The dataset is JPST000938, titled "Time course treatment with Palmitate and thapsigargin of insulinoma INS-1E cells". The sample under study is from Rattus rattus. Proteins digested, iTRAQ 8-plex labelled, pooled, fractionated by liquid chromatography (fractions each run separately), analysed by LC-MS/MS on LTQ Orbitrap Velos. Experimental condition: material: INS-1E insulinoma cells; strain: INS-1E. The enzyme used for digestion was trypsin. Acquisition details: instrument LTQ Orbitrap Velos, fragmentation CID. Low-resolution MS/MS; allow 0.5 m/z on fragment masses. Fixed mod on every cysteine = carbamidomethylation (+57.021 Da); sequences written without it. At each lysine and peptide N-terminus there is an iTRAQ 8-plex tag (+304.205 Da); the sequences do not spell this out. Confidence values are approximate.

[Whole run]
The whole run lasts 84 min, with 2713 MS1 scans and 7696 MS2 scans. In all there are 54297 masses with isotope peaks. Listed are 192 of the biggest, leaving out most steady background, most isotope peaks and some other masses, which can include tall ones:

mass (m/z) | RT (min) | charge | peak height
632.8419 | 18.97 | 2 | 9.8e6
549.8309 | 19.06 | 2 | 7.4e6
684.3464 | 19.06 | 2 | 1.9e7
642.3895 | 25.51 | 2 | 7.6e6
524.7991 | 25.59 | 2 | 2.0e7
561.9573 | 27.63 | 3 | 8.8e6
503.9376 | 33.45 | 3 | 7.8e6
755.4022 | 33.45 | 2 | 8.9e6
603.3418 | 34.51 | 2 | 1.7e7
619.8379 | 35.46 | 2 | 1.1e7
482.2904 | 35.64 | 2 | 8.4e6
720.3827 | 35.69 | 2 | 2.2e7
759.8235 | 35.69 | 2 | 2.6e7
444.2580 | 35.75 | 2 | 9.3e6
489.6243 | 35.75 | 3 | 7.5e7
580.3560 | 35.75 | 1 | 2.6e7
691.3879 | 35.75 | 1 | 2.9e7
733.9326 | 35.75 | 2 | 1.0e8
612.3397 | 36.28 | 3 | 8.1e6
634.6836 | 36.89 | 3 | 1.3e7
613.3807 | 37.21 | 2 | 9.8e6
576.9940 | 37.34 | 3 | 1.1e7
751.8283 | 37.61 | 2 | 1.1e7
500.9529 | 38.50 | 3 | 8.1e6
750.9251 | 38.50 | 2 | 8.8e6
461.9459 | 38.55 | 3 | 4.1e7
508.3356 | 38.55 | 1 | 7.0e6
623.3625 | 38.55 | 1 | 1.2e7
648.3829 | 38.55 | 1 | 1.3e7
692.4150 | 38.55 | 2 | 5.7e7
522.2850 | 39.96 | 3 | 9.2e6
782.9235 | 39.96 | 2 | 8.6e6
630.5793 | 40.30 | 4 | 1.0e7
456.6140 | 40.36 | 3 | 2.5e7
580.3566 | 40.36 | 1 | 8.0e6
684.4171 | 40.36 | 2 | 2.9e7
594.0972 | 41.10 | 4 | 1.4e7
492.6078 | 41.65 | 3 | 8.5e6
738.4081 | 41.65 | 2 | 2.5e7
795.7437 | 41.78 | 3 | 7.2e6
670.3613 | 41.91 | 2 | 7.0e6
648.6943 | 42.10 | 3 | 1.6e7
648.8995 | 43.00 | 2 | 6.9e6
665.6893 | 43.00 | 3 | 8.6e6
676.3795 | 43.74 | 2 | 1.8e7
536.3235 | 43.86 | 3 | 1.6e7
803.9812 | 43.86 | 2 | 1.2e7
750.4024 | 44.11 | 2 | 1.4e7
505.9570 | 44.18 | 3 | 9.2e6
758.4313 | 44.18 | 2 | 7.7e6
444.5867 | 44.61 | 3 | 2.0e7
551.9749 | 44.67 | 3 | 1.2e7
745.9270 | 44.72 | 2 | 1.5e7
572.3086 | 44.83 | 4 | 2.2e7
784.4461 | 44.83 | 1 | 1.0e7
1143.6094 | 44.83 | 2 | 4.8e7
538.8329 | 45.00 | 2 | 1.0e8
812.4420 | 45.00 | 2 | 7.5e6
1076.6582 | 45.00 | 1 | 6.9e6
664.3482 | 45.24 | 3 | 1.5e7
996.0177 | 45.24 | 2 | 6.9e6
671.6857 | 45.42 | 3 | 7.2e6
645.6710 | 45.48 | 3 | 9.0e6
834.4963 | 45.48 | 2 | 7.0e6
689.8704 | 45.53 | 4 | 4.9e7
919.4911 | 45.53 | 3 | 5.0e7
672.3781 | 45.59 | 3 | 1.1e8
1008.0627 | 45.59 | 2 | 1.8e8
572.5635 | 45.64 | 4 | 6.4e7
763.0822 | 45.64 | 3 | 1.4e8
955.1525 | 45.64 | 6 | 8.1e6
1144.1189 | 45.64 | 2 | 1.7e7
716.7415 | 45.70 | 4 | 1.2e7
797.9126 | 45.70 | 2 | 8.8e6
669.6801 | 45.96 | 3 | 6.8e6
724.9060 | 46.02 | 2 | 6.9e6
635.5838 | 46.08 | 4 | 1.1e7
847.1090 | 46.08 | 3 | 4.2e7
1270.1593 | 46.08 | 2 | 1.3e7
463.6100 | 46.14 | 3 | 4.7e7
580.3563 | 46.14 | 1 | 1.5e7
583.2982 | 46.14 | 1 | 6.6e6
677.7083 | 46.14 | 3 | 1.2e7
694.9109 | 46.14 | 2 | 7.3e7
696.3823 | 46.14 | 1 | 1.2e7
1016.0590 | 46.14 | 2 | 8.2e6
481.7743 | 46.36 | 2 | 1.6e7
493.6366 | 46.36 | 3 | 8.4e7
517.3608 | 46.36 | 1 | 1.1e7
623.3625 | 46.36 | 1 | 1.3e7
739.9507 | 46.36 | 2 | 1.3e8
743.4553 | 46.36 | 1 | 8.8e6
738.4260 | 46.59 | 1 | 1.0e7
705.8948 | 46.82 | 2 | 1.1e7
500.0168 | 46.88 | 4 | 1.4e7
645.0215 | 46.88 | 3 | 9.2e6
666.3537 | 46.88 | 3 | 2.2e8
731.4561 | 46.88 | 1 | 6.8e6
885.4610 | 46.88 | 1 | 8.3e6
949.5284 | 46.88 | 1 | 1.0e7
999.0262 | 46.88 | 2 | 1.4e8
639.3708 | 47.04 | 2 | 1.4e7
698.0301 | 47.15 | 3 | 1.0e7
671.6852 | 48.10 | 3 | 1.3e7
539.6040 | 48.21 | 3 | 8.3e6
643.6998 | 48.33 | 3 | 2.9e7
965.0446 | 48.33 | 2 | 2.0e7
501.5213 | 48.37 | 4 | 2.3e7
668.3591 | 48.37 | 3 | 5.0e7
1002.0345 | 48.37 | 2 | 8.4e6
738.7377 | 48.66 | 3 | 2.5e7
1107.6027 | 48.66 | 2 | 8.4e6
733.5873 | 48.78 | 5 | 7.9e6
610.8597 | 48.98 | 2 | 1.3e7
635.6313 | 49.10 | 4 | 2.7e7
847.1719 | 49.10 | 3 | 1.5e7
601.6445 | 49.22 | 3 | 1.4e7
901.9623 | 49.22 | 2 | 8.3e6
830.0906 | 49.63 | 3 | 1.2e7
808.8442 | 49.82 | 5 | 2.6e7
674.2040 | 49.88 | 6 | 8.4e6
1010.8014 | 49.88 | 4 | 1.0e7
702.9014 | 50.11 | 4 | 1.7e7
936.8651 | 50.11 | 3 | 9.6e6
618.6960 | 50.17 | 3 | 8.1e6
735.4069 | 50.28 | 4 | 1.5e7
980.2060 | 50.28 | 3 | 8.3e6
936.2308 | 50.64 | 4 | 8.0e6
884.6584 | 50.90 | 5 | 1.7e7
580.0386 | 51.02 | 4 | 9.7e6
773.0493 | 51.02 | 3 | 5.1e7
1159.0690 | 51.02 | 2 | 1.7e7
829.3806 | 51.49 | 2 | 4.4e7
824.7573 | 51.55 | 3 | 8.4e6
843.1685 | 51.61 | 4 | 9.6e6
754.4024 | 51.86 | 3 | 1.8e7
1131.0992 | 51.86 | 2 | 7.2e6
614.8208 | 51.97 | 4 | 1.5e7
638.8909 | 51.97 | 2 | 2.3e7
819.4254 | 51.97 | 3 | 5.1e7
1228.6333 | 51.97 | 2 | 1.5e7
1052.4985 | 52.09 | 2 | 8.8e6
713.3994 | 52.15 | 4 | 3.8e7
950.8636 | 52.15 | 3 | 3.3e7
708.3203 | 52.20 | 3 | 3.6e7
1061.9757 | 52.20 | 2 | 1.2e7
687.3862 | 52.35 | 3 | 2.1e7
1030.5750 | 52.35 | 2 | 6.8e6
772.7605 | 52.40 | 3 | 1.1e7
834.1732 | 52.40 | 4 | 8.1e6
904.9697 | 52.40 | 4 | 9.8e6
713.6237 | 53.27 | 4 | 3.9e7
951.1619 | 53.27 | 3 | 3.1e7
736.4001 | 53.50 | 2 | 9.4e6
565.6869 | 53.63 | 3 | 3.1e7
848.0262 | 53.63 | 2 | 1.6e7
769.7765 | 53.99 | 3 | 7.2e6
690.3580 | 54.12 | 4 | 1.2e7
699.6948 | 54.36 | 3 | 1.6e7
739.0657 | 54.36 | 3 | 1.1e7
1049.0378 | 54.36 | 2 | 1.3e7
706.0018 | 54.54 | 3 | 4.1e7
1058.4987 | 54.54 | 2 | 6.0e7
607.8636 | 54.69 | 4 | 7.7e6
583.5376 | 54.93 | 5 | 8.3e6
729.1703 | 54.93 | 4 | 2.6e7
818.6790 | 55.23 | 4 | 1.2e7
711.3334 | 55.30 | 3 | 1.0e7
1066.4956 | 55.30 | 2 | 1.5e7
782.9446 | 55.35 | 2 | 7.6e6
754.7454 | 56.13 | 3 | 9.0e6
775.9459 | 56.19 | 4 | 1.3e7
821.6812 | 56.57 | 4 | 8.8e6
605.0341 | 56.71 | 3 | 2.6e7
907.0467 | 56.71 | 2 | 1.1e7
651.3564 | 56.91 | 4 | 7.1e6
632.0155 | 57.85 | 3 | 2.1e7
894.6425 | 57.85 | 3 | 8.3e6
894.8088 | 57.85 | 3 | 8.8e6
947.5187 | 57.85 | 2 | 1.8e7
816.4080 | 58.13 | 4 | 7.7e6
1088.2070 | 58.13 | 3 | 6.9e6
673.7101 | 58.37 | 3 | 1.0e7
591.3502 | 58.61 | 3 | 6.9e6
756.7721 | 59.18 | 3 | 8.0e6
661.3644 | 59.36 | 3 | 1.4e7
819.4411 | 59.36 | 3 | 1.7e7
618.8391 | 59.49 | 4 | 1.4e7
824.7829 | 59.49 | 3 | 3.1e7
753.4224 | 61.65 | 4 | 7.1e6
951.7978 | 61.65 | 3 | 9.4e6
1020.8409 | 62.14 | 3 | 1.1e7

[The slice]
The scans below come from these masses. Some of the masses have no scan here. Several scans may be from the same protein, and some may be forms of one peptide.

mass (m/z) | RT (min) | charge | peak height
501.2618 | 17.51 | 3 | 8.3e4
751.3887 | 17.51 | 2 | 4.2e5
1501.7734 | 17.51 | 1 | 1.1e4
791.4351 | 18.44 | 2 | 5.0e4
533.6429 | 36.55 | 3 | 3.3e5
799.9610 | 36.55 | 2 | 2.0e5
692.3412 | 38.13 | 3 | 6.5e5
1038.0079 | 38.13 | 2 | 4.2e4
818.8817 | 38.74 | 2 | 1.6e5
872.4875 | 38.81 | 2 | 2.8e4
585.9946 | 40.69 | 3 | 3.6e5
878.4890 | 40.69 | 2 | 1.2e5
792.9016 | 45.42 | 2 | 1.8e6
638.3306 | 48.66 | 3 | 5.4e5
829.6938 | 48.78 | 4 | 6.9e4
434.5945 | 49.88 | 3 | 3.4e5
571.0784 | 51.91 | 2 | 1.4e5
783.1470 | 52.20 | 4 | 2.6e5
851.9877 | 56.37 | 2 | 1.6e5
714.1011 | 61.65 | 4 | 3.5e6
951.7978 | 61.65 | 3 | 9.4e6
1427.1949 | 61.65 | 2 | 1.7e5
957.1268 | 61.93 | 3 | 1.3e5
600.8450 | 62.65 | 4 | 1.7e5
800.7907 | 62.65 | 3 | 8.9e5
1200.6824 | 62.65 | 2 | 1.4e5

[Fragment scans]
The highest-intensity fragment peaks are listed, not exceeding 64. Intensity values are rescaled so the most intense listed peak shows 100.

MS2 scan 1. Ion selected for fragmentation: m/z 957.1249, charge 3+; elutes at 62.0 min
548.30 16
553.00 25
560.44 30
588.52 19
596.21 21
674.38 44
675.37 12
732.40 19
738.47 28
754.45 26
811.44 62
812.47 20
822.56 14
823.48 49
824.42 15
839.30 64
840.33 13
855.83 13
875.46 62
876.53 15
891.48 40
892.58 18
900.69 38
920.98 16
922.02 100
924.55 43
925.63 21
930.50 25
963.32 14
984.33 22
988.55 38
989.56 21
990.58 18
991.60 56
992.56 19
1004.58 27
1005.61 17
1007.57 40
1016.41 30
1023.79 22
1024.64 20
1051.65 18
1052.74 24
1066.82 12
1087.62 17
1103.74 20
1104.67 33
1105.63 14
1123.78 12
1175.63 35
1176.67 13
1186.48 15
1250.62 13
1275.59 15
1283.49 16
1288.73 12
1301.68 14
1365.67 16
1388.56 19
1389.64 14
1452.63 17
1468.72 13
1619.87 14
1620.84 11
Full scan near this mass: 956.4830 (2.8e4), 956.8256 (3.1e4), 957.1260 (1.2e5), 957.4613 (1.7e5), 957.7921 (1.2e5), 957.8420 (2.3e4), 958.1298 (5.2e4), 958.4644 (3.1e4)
Identified fragments: no assignments
Rank 1: no confident match

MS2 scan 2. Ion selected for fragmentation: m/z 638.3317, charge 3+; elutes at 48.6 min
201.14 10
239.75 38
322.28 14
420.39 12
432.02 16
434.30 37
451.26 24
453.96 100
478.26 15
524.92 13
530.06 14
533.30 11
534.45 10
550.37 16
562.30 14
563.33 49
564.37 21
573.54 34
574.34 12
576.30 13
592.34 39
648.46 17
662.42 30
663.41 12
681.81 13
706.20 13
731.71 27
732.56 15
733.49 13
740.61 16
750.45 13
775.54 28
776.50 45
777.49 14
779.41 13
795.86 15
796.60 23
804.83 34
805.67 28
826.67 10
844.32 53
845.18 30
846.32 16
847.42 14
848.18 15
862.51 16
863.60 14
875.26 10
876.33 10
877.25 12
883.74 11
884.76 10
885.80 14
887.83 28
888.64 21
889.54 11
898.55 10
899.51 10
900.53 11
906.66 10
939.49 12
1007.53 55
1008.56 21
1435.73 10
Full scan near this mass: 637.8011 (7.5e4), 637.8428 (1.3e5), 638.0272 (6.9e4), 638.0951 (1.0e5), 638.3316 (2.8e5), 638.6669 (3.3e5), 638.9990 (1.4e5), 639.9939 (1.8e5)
Identified fragments: y2 +FR at 322.28; y3 +R at 478.26; y3++ at 239.75; y5 +ID at 706.20; y7 +LS at 906.66; y7++ at 453.96; y12++ at 740.61; b1 +E at 434.30; b2 +Q at 562.30; b4 +CG at 779.41; b6 +LD at 1007.53; b10 at 1435.73; b11++ +R at 796.60; y4-NH3 at 576.30; b6 iso1 at 1008.56
Rank 1: EQCGLDLSIDRFR
How sure: 0.98
Other contenders: none

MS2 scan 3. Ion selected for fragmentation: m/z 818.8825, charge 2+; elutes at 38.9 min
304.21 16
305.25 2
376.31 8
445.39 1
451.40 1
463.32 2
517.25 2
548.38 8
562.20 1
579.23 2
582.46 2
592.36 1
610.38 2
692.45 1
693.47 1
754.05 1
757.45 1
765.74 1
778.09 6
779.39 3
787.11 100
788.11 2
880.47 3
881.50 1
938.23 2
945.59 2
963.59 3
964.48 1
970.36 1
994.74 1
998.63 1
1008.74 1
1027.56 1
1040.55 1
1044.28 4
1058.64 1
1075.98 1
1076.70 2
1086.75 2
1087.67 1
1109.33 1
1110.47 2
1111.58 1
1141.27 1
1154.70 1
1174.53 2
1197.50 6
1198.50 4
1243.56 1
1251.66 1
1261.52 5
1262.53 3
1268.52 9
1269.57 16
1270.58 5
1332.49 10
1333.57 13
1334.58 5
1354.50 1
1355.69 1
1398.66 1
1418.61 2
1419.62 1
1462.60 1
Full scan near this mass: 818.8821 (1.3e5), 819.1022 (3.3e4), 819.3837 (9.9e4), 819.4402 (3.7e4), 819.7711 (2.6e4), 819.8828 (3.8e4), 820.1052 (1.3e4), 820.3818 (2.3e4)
Identified fragments: y2 +ER at 304.21; y6 at 779.39; y7 +T at 880.47; y10 +SFM[Oxidation] at 1261.52; b1 +A at 376.31; b9 at 1333.57; y7 iso1 at 881.50; y10 iso1 at 1262.53; b9 iso1 at 1334.58
Rank 1: ASFM[Oxidation]TSICDER
How sure: 0.99
Other contenders: none

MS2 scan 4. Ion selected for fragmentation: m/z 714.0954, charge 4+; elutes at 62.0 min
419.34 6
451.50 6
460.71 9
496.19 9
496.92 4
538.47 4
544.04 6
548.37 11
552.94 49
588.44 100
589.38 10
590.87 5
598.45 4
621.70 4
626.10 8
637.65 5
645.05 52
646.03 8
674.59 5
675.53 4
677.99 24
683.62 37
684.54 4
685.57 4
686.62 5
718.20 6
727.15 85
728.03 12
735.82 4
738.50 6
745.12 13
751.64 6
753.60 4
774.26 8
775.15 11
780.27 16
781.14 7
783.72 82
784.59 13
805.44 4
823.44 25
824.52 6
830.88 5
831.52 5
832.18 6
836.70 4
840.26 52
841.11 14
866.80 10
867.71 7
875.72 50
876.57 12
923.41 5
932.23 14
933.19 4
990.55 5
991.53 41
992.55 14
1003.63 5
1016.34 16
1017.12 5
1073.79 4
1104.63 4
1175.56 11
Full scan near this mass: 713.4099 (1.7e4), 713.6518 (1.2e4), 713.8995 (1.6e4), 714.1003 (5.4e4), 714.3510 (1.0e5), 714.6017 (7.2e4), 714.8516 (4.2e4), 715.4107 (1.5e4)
Identified fragments: y6 at 738.50; y10++ at 626.10; y11++ +D at 683.62; y12++ +S at 727.15; y13++ +L at 783.72; y14++ +L at 840.26; y15++ +A at 875.72; y16++ +L at 932.23; y18++ +PA at 1016.34; y18+++ at 677.99; y19++ +D at 1073.79; b1 +N at 419.34; b2 +E at 548.37; b4 +CD at 823.44; b6 +PA at 991.53; b7 +L at 1104.63; b7++ at 552.94; b8 +A at 1175.56; b8++ at 588.44; b11++ +LLS at 745.12; b4-H2O at 805.44; b9++ or y17+++ at 645.05; b4 iso1 at 824.52; b6 iso1 at 992.55
Rank 1: NECDPALALLSDYVLHNSNTM[Oxidation]R
How sure: 0.90
Other contenders: none

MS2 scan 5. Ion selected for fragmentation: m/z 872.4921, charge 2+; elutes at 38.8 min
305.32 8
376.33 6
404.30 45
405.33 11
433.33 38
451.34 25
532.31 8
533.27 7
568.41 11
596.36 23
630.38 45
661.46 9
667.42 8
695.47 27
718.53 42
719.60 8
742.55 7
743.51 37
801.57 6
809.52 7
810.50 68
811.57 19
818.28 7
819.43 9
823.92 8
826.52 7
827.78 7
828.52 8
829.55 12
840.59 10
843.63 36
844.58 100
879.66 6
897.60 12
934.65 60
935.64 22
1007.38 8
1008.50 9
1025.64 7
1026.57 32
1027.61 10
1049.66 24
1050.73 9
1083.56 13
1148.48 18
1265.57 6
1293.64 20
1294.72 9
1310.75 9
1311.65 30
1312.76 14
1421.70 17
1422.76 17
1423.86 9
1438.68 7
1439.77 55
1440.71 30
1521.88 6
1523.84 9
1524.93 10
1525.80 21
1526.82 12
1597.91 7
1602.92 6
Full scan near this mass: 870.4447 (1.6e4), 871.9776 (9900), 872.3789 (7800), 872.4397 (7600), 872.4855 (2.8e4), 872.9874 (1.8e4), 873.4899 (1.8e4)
Identified fragments: y1 +K at 451.34; y3 +PL at 661.46; y4 +G at 718.53; y6 +SE at 934.65; y7 +D at 1049.66; y9 +YV at 1311.65; b1 +Q at 433.33; b2 +Y at 596.36; b3 +V at 695.47; b4 +D at 810.50; b5 +S at 897.60; b6 +E at 1026.57; b7 +G at 1083.56; b9 +PL at 1293.64; y5-H2O at 829.55; b5-H2O at 879.66; b6-H2O at 1008.50; a2 at 568.41; a3 at 667.42; y4 iso1 at 719.60; b4 iso1 at 811.57; y6 iso1 at 935.64; b6 iso1 at 1027.61; y7 iso1 at 1050.73; y9 iso1 at 1312.76
Rank 1: QYVDSEGPLK
How sure: 0.99
Other contenders: none

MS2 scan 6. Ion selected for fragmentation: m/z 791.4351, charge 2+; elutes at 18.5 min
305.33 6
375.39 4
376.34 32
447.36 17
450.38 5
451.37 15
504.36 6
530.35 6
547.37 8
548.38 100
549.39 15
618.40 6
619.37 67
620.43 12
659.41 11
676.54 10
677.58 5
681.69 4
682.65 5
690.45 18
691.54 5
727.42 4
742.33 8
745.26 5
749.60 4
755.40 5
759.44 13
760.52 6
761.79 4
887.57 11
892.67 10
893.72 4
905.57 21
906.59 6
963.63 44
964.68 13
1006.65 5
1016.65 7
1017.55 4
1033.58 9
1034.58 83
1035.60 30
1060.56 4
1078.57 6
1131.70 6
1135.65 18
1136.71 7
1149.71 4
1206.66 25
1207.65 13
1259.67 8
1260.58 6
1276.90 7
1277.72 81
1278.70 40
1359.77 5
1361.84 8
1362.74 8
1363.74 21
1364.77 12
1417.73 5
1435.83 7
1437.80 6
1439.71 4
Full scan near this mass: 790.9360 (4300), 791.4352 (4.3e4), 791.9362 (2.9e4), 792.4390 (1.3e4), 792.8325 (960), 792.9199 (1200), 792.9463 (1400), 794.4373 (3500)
Identified fragments: y1 +K at 451.37; y2 +P at 548.38; y5 +SQE at 892.67; y6 +A at 963.63; y7 +D at 1078.57; y8 +G at 1135.65; y9 +A at 1206.66; b1 +A at 376.34; b2 +A at 447.36; b3 +G at 504.36; b4 +D at 619.37; b5 +A at 690.45; b7 +SQ at 905.57; b8 +E at 1034.58; b9 +P at 1131.70; y2-H2O at 530.35; y3-H2O at 659.41; y7-H2O at 1060.56; b6-H2O at 759.44; b7-H2O at 887.57; b8-H2O at 1016.65; a8 at 1006.65; y2 iso1 at 549.39; b4 iso1 at 620.43; b5 iso1 at 691.54; b6-H2O iso1 at 760.52; y5 iso1 at 893.72; b7 iso1 at 906.59; y6 iso1 at 964.68; b8 iso1 at 1035.60; y8 iso1 at 1136.71; y9 iso1 at 1207.65
Rank 1: AAGDASQEPK
How sure: 0.99
Other contenders: none

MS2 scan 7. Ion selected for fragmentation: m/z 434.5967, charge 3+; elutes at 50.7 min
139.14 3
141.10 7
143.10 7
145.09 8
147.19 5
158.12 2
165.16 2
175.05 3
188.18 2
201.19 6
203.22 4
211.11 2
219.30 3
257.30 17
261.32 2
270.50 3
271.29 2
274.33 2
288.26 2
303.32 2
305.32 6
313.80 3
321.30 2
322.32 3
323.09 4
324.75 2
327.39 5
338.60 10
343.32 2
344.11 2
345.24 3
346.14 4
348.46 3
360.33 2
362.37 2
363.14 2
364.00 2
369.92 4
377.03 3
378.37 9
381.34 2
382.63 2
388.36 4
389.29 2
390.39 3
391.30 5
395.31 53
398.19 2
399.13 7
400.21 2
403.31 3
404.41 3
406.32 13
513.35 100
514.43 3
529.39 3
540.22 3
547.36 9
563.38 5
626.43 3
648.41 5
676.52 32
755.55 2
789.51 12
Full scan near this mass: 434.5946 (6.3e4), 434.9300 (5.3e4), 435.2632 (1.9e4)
Identified fragments: y1 +R at 175.05; y4 +PQL at 513.35; y4++ at 257.30; y5 +I at 626.43; y5++ at 313.80; b2 +EE at 563.38; b3 +L at 676.52; b3++ at 338.60; b4 +I at 789.51; b4++ at 395.31; a1 at 406.32; a3 at 648.41; y4 iso1 at 514.43
Rank 1: EELIPQLR
How sure: 0.95
Other contenders: none

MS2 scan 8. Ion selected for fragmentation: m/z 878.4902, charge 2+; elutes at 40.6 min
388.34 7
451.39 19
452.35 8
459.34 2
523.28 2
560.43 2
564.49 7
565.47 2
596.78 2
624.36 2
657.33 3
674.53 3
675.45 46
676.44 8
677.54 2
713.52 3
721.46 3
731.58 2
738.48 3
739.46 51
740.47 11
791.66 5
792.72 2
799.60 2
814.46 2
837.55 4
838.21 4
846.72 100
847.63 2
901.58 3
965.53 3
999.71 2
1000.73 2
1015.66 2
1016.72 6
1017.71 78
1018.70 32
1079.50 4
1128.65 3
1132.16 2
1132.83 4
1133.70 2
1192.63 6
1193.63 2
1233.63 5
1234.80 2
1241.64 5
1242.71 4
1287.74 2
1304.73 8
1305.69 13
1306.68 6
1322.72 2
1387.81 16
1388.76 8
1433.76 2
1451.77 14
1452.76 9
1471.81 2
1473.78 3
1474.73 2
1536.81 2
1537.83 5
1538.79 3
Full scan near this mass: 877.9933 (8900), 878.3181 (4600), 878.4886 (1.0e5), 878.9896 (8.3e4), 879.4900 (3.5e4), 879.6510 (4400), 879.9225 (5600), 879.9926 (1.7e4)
Identified fragments: y1 +K at 451.39; y2 +I at 564.49; y3 +I at 677.54; y4 +N at 791.66; y6 +PE at 1017.71; y7 +D at 1132.83; y9 +AT at 1304.73; b2 +M[Oxidation]A at 523.28; b3 +T at 624.36; b4 +D at 739.46; b6 +PE at 965.53; b7 +N at 1079.50; b8 +I at 1192.63; b9 +I at 1305.69; y6-H2O at 999.71; y6-NH3 at 1000.73; b4-H2O at 721.46; y2 iso1 at 565.47; b4 iso1 at 740.47; y4 iso1 at 792.72; y6 iso1 at 1018.70; y7 iso1 at 1133.70; b8 iso1 at 1193.63; b9 iso1 at 1306.68
Rank 1: M[Oxidation]ATDPENIIK
How sure: 0.99
Other contenders: none

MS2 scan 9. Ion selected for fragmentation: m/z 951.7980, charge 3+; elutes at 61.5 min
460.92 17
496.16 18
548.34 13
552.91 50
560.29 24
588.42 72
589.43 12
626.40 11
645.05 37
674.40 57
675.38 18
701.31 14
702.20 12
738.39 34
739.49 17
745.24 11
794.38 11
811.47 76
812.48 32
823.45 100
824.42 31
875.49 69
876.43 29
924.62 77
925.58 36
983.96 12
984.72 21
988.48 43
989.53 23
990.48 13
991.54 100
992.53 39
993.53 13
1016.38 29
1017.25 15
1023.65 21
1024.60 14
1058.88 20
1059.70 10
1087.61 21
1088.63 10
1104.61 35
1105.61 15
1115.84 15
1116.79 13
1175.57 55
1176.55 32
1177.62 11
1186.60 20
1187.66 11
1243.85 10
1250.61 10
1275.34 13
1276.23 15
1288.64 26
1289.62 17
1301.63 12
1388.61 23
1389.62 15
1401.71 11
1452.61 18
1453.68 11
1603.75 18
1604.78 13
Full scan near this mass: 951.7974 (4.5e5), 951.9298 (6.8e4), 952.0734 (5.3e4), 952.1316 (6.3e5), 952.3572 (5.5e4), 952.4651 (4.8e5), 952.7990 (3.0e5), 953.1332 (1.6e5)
The same neutral mass as scan 4, at another charge. Shared peaks include that scan's b6, b7, b7++, b8, b8++, b11++, y6 and y18++.
Identified fragments: y6 at 738.39; y7 +H at 875.49; y8 +L at 988.48; y9 +V at 1087.61; y10 +Y at 1250.61; y12 +SD at 1452.61; y18++ at 1016.38; b2 +NE at 548.34; b4 +CD at 823.45; b5++ +P at 460.92; b6 +A at 991.54; b7 +L at 1104.61; b7++ at 552.91; b8 +A at 1175.57; b8++ at 588.42; b9 +L at 1288.64; b10 +L at 1401.71; b11++ +S at 745.24; b12 +D at 1603.75; b16++ at 1058.88; b17++ +N at 1115.84; b14-H2O++ at 924.62; y6 iso1 at 739.49; b4 iso1 at 824.42; y7 iso1 at 876.43; y8 iso1 at 989.53; b6 iso1 at 992.53; y9 iso1 at 1088.63; b7 iso1 at 1105.61; b8 iso1 at 1176.55; b9 iso1 at 1289.62; y12 iso1 at 1453.68; b12 iso1 at 1604.78
Rank 1: NECDPALALLSDYVLHNSNTM[Oxidation]R
How sure: 0.99
Other contenders: none

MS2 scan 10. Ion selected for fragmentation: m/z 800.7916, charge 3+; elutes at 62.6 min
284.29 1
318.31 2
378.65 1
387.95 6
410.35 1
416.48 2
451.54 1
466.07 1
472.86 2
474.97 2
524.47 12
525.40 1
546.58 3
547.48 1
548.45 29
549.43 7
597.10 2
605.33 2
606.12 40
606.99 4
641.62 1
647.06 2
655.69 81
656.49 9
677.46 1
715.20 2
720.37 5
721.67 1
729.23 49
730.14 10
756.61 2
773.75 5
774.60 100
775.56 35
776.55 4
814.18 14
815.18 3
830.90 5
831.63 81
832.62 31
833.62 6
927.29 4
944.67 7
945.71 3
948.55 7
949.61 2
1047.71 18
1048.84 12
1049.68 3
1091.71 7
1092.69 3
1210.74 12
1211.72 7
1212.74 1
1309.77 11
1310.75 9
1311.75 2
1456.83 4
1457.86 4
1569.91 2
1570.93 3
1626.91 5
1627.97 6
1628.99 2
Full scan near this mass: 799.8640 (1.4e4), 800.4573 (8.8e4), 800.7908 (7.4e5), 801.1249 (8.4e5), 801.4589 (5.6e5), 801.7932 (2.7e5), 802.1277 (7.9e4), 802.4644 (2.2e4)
Identified fragments: y2 +PK at 548.45; y3 +E at 677.46; y4 +P at 774.60; y4++ at 387.95; y5 +G at 831.63; y6 +L at 944.67; y7 +F at 1091.71; y7++ at 546.58; b6 at 833.62; b7 +D at 948.55; b7++ at 474.97; b8 +V at 1047.71; b8++ at 524.47; b9 +Y at 1210.74; b9++ at 606.12; b10 +V at 1309.77; b10++ at 655.69; b11 +F at 1456.83; b11++ at 729.23; b12 +L at 1569.91; b13 +G at 1626.91; b13++ at 814.18; b15++ +PE at 927.29; b9-H2O++ at 597.10; y2 iso1 at 549.43; y4 iso1 at 775.56; y5 iso1 at 832.62; b7 iso1 at 949.61; b8 iso1 at 1048.84; y7 iso1 at 1092.69; b9 iso1 at 1211.72; b10 iso1 at 1310.75; b11 iso1 at 1457.86; b12 iso1 at 1570.93; b13 iso1 at 1627.97
Rank 1: STGGILDVYVFLGPEPK
How sure: 0.99
Other contenders: none

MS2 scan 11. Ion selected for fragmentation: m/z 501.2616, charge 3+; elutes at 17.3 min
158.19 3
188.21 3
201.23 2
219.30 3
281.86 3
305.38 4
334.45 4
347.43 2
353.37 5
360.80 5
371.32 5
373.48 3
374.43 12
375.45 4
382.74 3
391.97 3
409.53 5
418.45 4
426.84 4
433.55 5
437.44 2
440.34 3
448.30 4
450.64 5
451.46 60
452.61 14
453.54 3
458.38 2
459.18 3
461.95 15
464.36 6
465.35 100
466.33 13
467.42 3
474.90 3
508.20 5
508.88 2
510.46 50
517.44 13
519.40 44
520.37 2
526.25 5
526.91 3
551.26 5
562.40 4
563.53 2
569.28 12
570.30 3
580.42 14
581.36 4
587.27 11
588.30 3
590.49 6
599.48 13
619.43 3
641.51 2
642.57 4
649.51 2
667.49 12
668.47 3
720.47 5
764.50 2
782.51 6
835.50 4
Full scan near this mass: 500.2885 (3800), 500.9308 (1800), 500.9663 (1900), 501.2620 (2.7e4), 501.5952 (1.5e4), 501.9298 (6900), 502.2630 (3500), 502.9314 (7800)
Identified fragments: y1 +K at 451.46; y2 +E at 580.42; y3 +S at 667.49; y4 +D at 782.51; y7++ +PGT at 519.40; b1 +C at 465.35; b3 +PG at 619.43; b4 +T at 720.47; b5 +D at 835.50; y3-H2O at 649.51; y7-H2O++ at 510.46; b7-H2O++ at 517.44; b6++ or y6-H2O++ at 461.95; y1 iso1 at 452.61; b1 iso1 at 466.33; y2 iso1 at 581.36; y3 iso1 at 668.47
Rank 1: CPGTDSEK
How sure: 0.99
Other contenders: none

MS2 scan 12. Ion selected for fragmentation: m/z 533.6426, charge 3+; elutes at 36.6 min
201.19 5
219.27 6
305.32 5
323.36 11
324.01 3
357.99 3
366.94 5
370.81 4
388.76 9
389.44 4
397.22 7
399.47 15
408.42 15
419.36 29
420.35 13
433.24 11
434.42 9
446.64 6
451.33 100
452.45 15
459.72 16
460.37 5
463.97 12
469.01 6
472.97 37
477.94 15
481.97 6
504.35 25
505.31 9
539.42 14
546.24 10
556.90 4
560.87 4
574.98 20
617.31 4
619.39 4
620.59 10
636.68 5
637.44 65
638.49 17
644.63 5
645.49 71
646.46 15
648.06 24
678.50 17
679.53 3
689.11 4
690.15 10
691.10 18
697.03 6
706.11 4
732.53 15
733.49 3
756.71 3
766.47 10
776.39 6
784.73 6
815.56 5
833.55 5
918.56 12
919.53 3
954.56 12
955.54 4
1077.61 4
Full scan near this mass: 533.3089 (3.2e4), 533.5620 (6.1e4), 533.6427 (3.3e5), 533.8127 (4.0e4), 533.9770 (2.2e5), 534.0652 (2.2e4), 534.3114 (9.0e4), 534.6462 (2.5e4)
Identified fragments: y1 +K at 451.33; y3 +DA at 637.44; y4 +E at 766.47; y6 +ST at 954.56; y6++ at 477.94; b1 +N at 419.36; b3 +II at 645.49; b3++ at 323.36; b4 +S at 732.53; b4++ at 366.94; b5 +T at 833.55; b6++ +E at 481.97; b7 +D at 1077.61; b7++ at 539.42; b8++ +A at 574.98; y3-H2O at 619.39; b5-H2O at 815.56; b5-H2O++ at 408.42; b6-H2O++ at 472.97; a2 or y2-H2O at 504.35; y1 iso1 at 452.45; y3 iso1 at 638.49; b3 iso1 at 646.46; b4 iso1 at 733.49; y6 iso1 at 955.54
Rank 1: NIISTEDAK
How sure: 0.99
Other contenders: none

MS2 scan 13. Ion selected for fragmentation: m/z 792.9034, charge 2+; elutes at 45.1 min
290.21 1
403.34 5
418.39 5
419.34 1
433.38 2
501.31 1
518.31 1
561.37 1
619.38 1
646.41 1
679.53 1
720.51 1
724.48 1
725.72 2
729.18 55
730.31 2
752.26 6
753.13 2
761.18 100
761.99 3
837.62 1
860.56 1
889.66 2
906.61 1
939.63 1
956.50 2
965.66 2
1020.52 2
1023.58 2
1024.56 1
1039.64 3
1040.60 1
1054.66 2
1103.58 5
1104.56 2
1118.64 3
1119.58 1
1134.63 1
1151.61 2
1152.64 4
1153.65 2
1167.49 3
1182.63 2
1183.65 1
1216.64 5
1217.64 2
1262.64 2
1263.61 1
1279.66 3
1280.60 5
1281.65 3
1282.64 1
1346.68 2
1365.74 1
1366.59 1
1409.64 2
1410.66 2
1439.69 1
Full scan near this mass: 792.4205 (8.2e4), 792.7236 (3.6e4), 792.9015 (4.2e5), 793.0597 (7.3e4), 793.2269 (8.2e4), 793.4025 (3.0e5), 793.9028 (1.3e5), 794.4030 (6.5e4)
Identified fragments: y3 +VER at 403.34; y8 at 1020.52; y9 +M[Oxidation] at 1167.49; b1 +L at 418.39; b8 at 1281.65; a6 at 1039.64; b1 iso1 at 419.34; b8 iso1 at 1282.64
Rank 1: LM[Oxidation]NLM[Oxidation]QDVER
How sure: 0.90
Other contenders: none

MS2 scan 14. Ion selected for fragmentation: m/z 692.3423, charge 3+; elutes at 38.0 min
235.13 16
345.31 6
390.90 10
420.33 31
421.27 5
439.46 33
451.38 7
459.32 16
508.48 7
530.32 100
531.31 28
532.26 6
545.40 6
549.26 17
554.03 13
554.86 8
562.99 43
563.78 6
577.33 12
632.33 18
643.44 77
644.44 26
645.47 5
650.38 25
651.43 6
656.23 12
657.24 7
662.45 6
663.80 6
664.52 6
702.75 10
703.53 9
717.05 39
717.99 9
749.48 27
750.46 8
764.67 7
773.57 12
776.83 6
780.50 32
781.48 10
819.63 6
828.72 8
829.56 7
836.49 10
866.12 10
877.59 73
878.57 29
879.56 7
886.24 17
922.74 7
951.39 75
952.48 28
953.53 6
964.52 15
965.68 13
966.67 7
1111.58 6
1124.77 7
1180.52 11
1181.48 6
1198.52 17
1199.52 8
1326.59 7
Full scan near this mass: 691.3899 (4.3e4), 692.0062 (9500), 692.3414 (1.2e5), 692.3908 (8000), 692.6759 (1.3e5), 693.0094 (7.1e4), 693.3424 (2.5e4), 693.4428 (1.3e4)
Identified fragments: y3 +IGR at 345.31; y4 +N at 459.32; y5 +A at 530.32; y6 +I at 643.44; y7 +H at 780.50; y7++ at 390.90; y8 +P at 877.59; y8++ at 439.46; y9 +S at 964.52; y10++ +C at 562.99; y12 +SD at 1326.59; y12++ at 663.80; y15++ +ETV at 828.72; b1 +D at 420.33; b2 +E at 549.26; b3 +T at 650.38; b4 +V at 749.48; b5 +S at 836.49; b7 +DC at 1111.58; b8 +S at 1198.52; b10++ +PH at 717.05; b11++ +I at 773.57; b13++ +AN at 866.12; b14++ +I at 922.74; y10-H2O++ at 554.03; b3-H2O at 632.33; b8-H2O at 1180.52; b15++ or b6 at 951.39; b1 iso1 at 421.27; y6 iso1 at 644.44; b3 iso1 at 651.43; b4 iso1 at 750.46; y7 iso1 at 781.48; y8 iso1 at 878.57; b8-H2O iso1 at 1181.48; b8 iso1 at 1199.52
Rank 1: DETVSDCSPHIANIGR
How sure: 0.99
Other contenders: none

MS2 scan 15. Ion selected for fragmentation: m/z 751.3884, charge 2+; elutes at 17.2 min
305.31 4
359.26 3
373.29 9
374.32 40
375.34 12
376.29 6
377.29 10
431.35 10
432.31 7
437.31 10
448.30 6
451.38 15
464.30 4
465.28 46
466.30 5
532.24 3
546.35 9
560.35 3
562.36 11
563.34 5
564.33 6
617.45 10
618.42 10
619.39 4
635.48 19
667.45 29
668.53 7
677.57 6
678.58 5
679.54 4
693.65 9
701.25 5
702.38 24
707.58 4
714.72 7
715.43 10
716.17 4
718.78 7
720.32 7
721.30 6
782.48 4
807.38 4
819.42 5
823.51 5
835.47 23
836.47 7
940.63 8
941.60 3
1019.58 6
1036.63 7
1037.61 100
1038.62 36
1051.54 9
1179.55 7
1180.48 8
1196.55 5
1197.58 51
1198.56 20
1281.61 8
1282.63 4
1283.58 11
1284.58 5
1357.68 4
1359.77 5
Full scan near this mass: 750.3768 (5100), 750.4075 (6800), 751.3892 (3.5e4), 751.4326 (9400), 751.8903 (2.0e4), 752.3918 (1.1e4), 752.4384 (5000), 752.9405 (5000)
Same neutral mass as scan 11, at another charge and at about the same time. The peaks in common include that scan's b1, b3, b4, b5, y1, y3 and y4.
Identified fragments: y1 +K at 451.38; y3 +SE at 667.45; y4 +D at 782.48; y6 +GT at 940.63; y7 +P at 1037.61; b1 +C at 465.28; b2 +P at 562.36; b3 +G at 619.39; b4 +T at 720.32; b5 +D at 835.47; b7 +SE at 1051.54; y7-H2O at 1019.58; b4-H2O at 702.38; a1 at 437.31; b1 iso1 at 466.30; y3 iso1 at 668.53; b5 iso1 at 836.47; y6 iso1 at 941.60; y7 iso1 at 1038.62
Rank 1: CPGTDSEK
How sure: 0.99
Other contenders: none

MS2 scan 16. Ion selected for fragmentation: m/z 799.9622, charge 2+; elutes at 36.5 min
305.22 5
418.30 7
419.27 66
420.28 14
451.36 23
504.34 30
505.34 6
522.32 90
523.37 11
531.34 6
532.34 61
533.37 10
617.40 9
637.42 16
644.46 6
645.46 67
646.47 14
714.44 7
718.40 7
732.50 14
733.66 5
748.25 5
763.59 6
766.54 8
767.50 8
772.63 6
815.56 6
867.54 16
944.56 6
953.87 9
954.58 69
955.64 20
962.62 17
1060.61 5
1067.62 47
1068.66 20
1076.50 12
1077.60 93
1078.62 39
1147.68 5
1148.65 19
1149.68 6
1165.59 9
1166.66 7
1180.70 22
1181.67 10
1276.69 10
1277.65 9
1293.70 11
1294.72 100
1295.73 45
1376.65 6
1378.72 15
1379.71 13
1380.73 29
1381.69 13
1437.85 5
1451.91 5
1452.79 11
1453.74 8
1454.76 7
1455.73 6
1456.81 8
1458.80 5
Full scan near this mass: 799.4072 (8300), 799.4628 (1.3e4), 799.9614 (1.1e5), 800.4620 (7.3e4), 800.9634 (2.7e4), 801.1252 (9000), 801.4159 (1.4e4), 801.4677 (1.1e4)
The same neutral mass as scan 12, in a different charge state and at about the same time. Recurring here: scan 12's b1, b3, b4, b7, y1, y3, y4 and y6.
Identified fragments: y1 +K at 451.36; y2 +A at 522.32; y3 +D at 637.42; y4 +E at 766.54; y5 +T at 867.54; y6 +S at 954.58; y7 +I at 1067.62; y8 +I at 1180.70; b1 +N at 419.27; b2 +I at 532.34; b3 +I at 645.46; b4 +S at 732.50; b6 +TE at 962.62; b7 +D at 1077.60; b8 +A at 1148.65; b4-H2O at 714.44; b5-H2O at 815.56; b6-H2O at 944.56; b7-NH3 at 1060.61; a2 at 504.34; a3 at 617.40; b1 iso1 at 420.28; y2 iso1 at 523.37; b2 iso1 at 533.37; b3 iso1 at 646.47; b4 iso1 at 733.66; y6 iso1 at 955.64; y7 iso1 at 1068.66; b7 iso1 at 1078.62; b8 iso1 at 1149.68; y8 iso1 at 1181.67
Rank 1: NIISTEDAK
How sure: 0.99
Other contenders: none

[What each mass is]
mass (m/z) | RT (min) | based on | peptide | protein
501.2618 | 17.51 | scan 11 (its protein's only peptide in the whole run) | CPGTDSEK | Nmt2 (rests on one peptide)
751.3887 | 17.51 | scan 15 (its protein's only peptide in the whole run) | CPGTDSEK | Nmt2 (rests on one peptide)
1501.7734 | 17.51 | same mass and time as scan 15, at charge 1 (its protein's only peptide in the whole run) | CPGTDSEK | Nmt2 (rests on one peptide)
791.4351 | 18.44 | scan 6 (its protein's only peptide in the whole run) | AAGDASQEPK | Hmgn5 (rests on one peptide)
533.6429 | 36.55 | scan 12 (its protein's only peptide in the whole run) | NIISTEDAK | C3h9orf78 (rests on one peptide)
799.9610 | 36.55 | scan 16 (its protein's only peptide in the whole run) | NIISTEDAK | C3h9orf78 (rests on one peptide)
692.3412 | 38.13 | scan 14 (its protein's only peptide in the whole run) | DETVSDCSPHIANIGR | Capzb (rests on one peptide)
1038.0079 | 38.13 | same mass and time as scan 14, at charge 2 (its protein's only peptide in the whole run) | DETVSDCSPHIANIGR | Capzb (rests on one peptide)
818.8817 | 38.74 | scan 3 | ASFM[Oxidation]TSICDER | Acly
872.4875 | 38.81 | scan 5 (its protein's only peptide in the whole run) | QYVDSEGPLK | Taf5l1 (rests on one peptide)
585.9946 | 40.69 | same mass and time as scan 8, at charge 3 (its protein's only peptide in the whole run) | M[Oxidation]ATDPENIIK | Syp (rests on one peptide)
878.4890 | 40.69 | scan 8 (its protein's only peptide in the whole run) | M[Oxidation]ATDPENIIK | Syp (rests on one peptide)
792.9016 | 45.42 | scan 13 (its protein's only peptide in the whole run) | LM[Oxidation]NLM[Oxidation]QDVER | Colgalt1 (rests on one peptide)
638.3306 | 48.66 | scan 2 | EQCGLDLSIDRFR | Usp47
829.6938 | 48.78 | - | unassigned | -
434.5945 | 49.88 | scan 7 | EELIPQLR | Usp47
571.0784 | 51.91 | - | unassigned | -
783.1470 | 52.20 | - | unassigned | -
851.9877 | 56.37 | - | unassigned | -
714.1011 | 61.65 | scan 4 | NECDPALALLSDYVLHNSNTM[Oxidation]R | Psmd2
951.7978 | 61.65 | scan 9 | NECDPALALLSDYVLHNSNTM[Oxidation]R | Psmd2
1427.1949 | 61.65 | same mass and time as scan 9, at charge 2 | NECDPALALLSDYVLHNSNTM[Oxidation]R | Psmd2
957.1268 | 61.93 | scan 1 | unassigned | -
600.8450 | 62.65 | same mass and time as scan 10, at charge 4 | STGGILDVYVFLGPEPK | Gaa
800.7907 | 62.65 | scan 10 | STGGILDVYVFLGPEPK | Gaa
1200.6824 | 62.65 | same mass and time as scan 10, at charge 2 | STGGILDVYVFLGPEPK | Gaa

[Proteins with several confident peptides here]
- Scans 2 and 7: 2 peptides of Ubiquitin carboxyl-terminal hydrolase 47 (Usp47, A0A8I6A571, Rattus norvegicus). These scans cover residues 1177-1197 of its 1395 residues.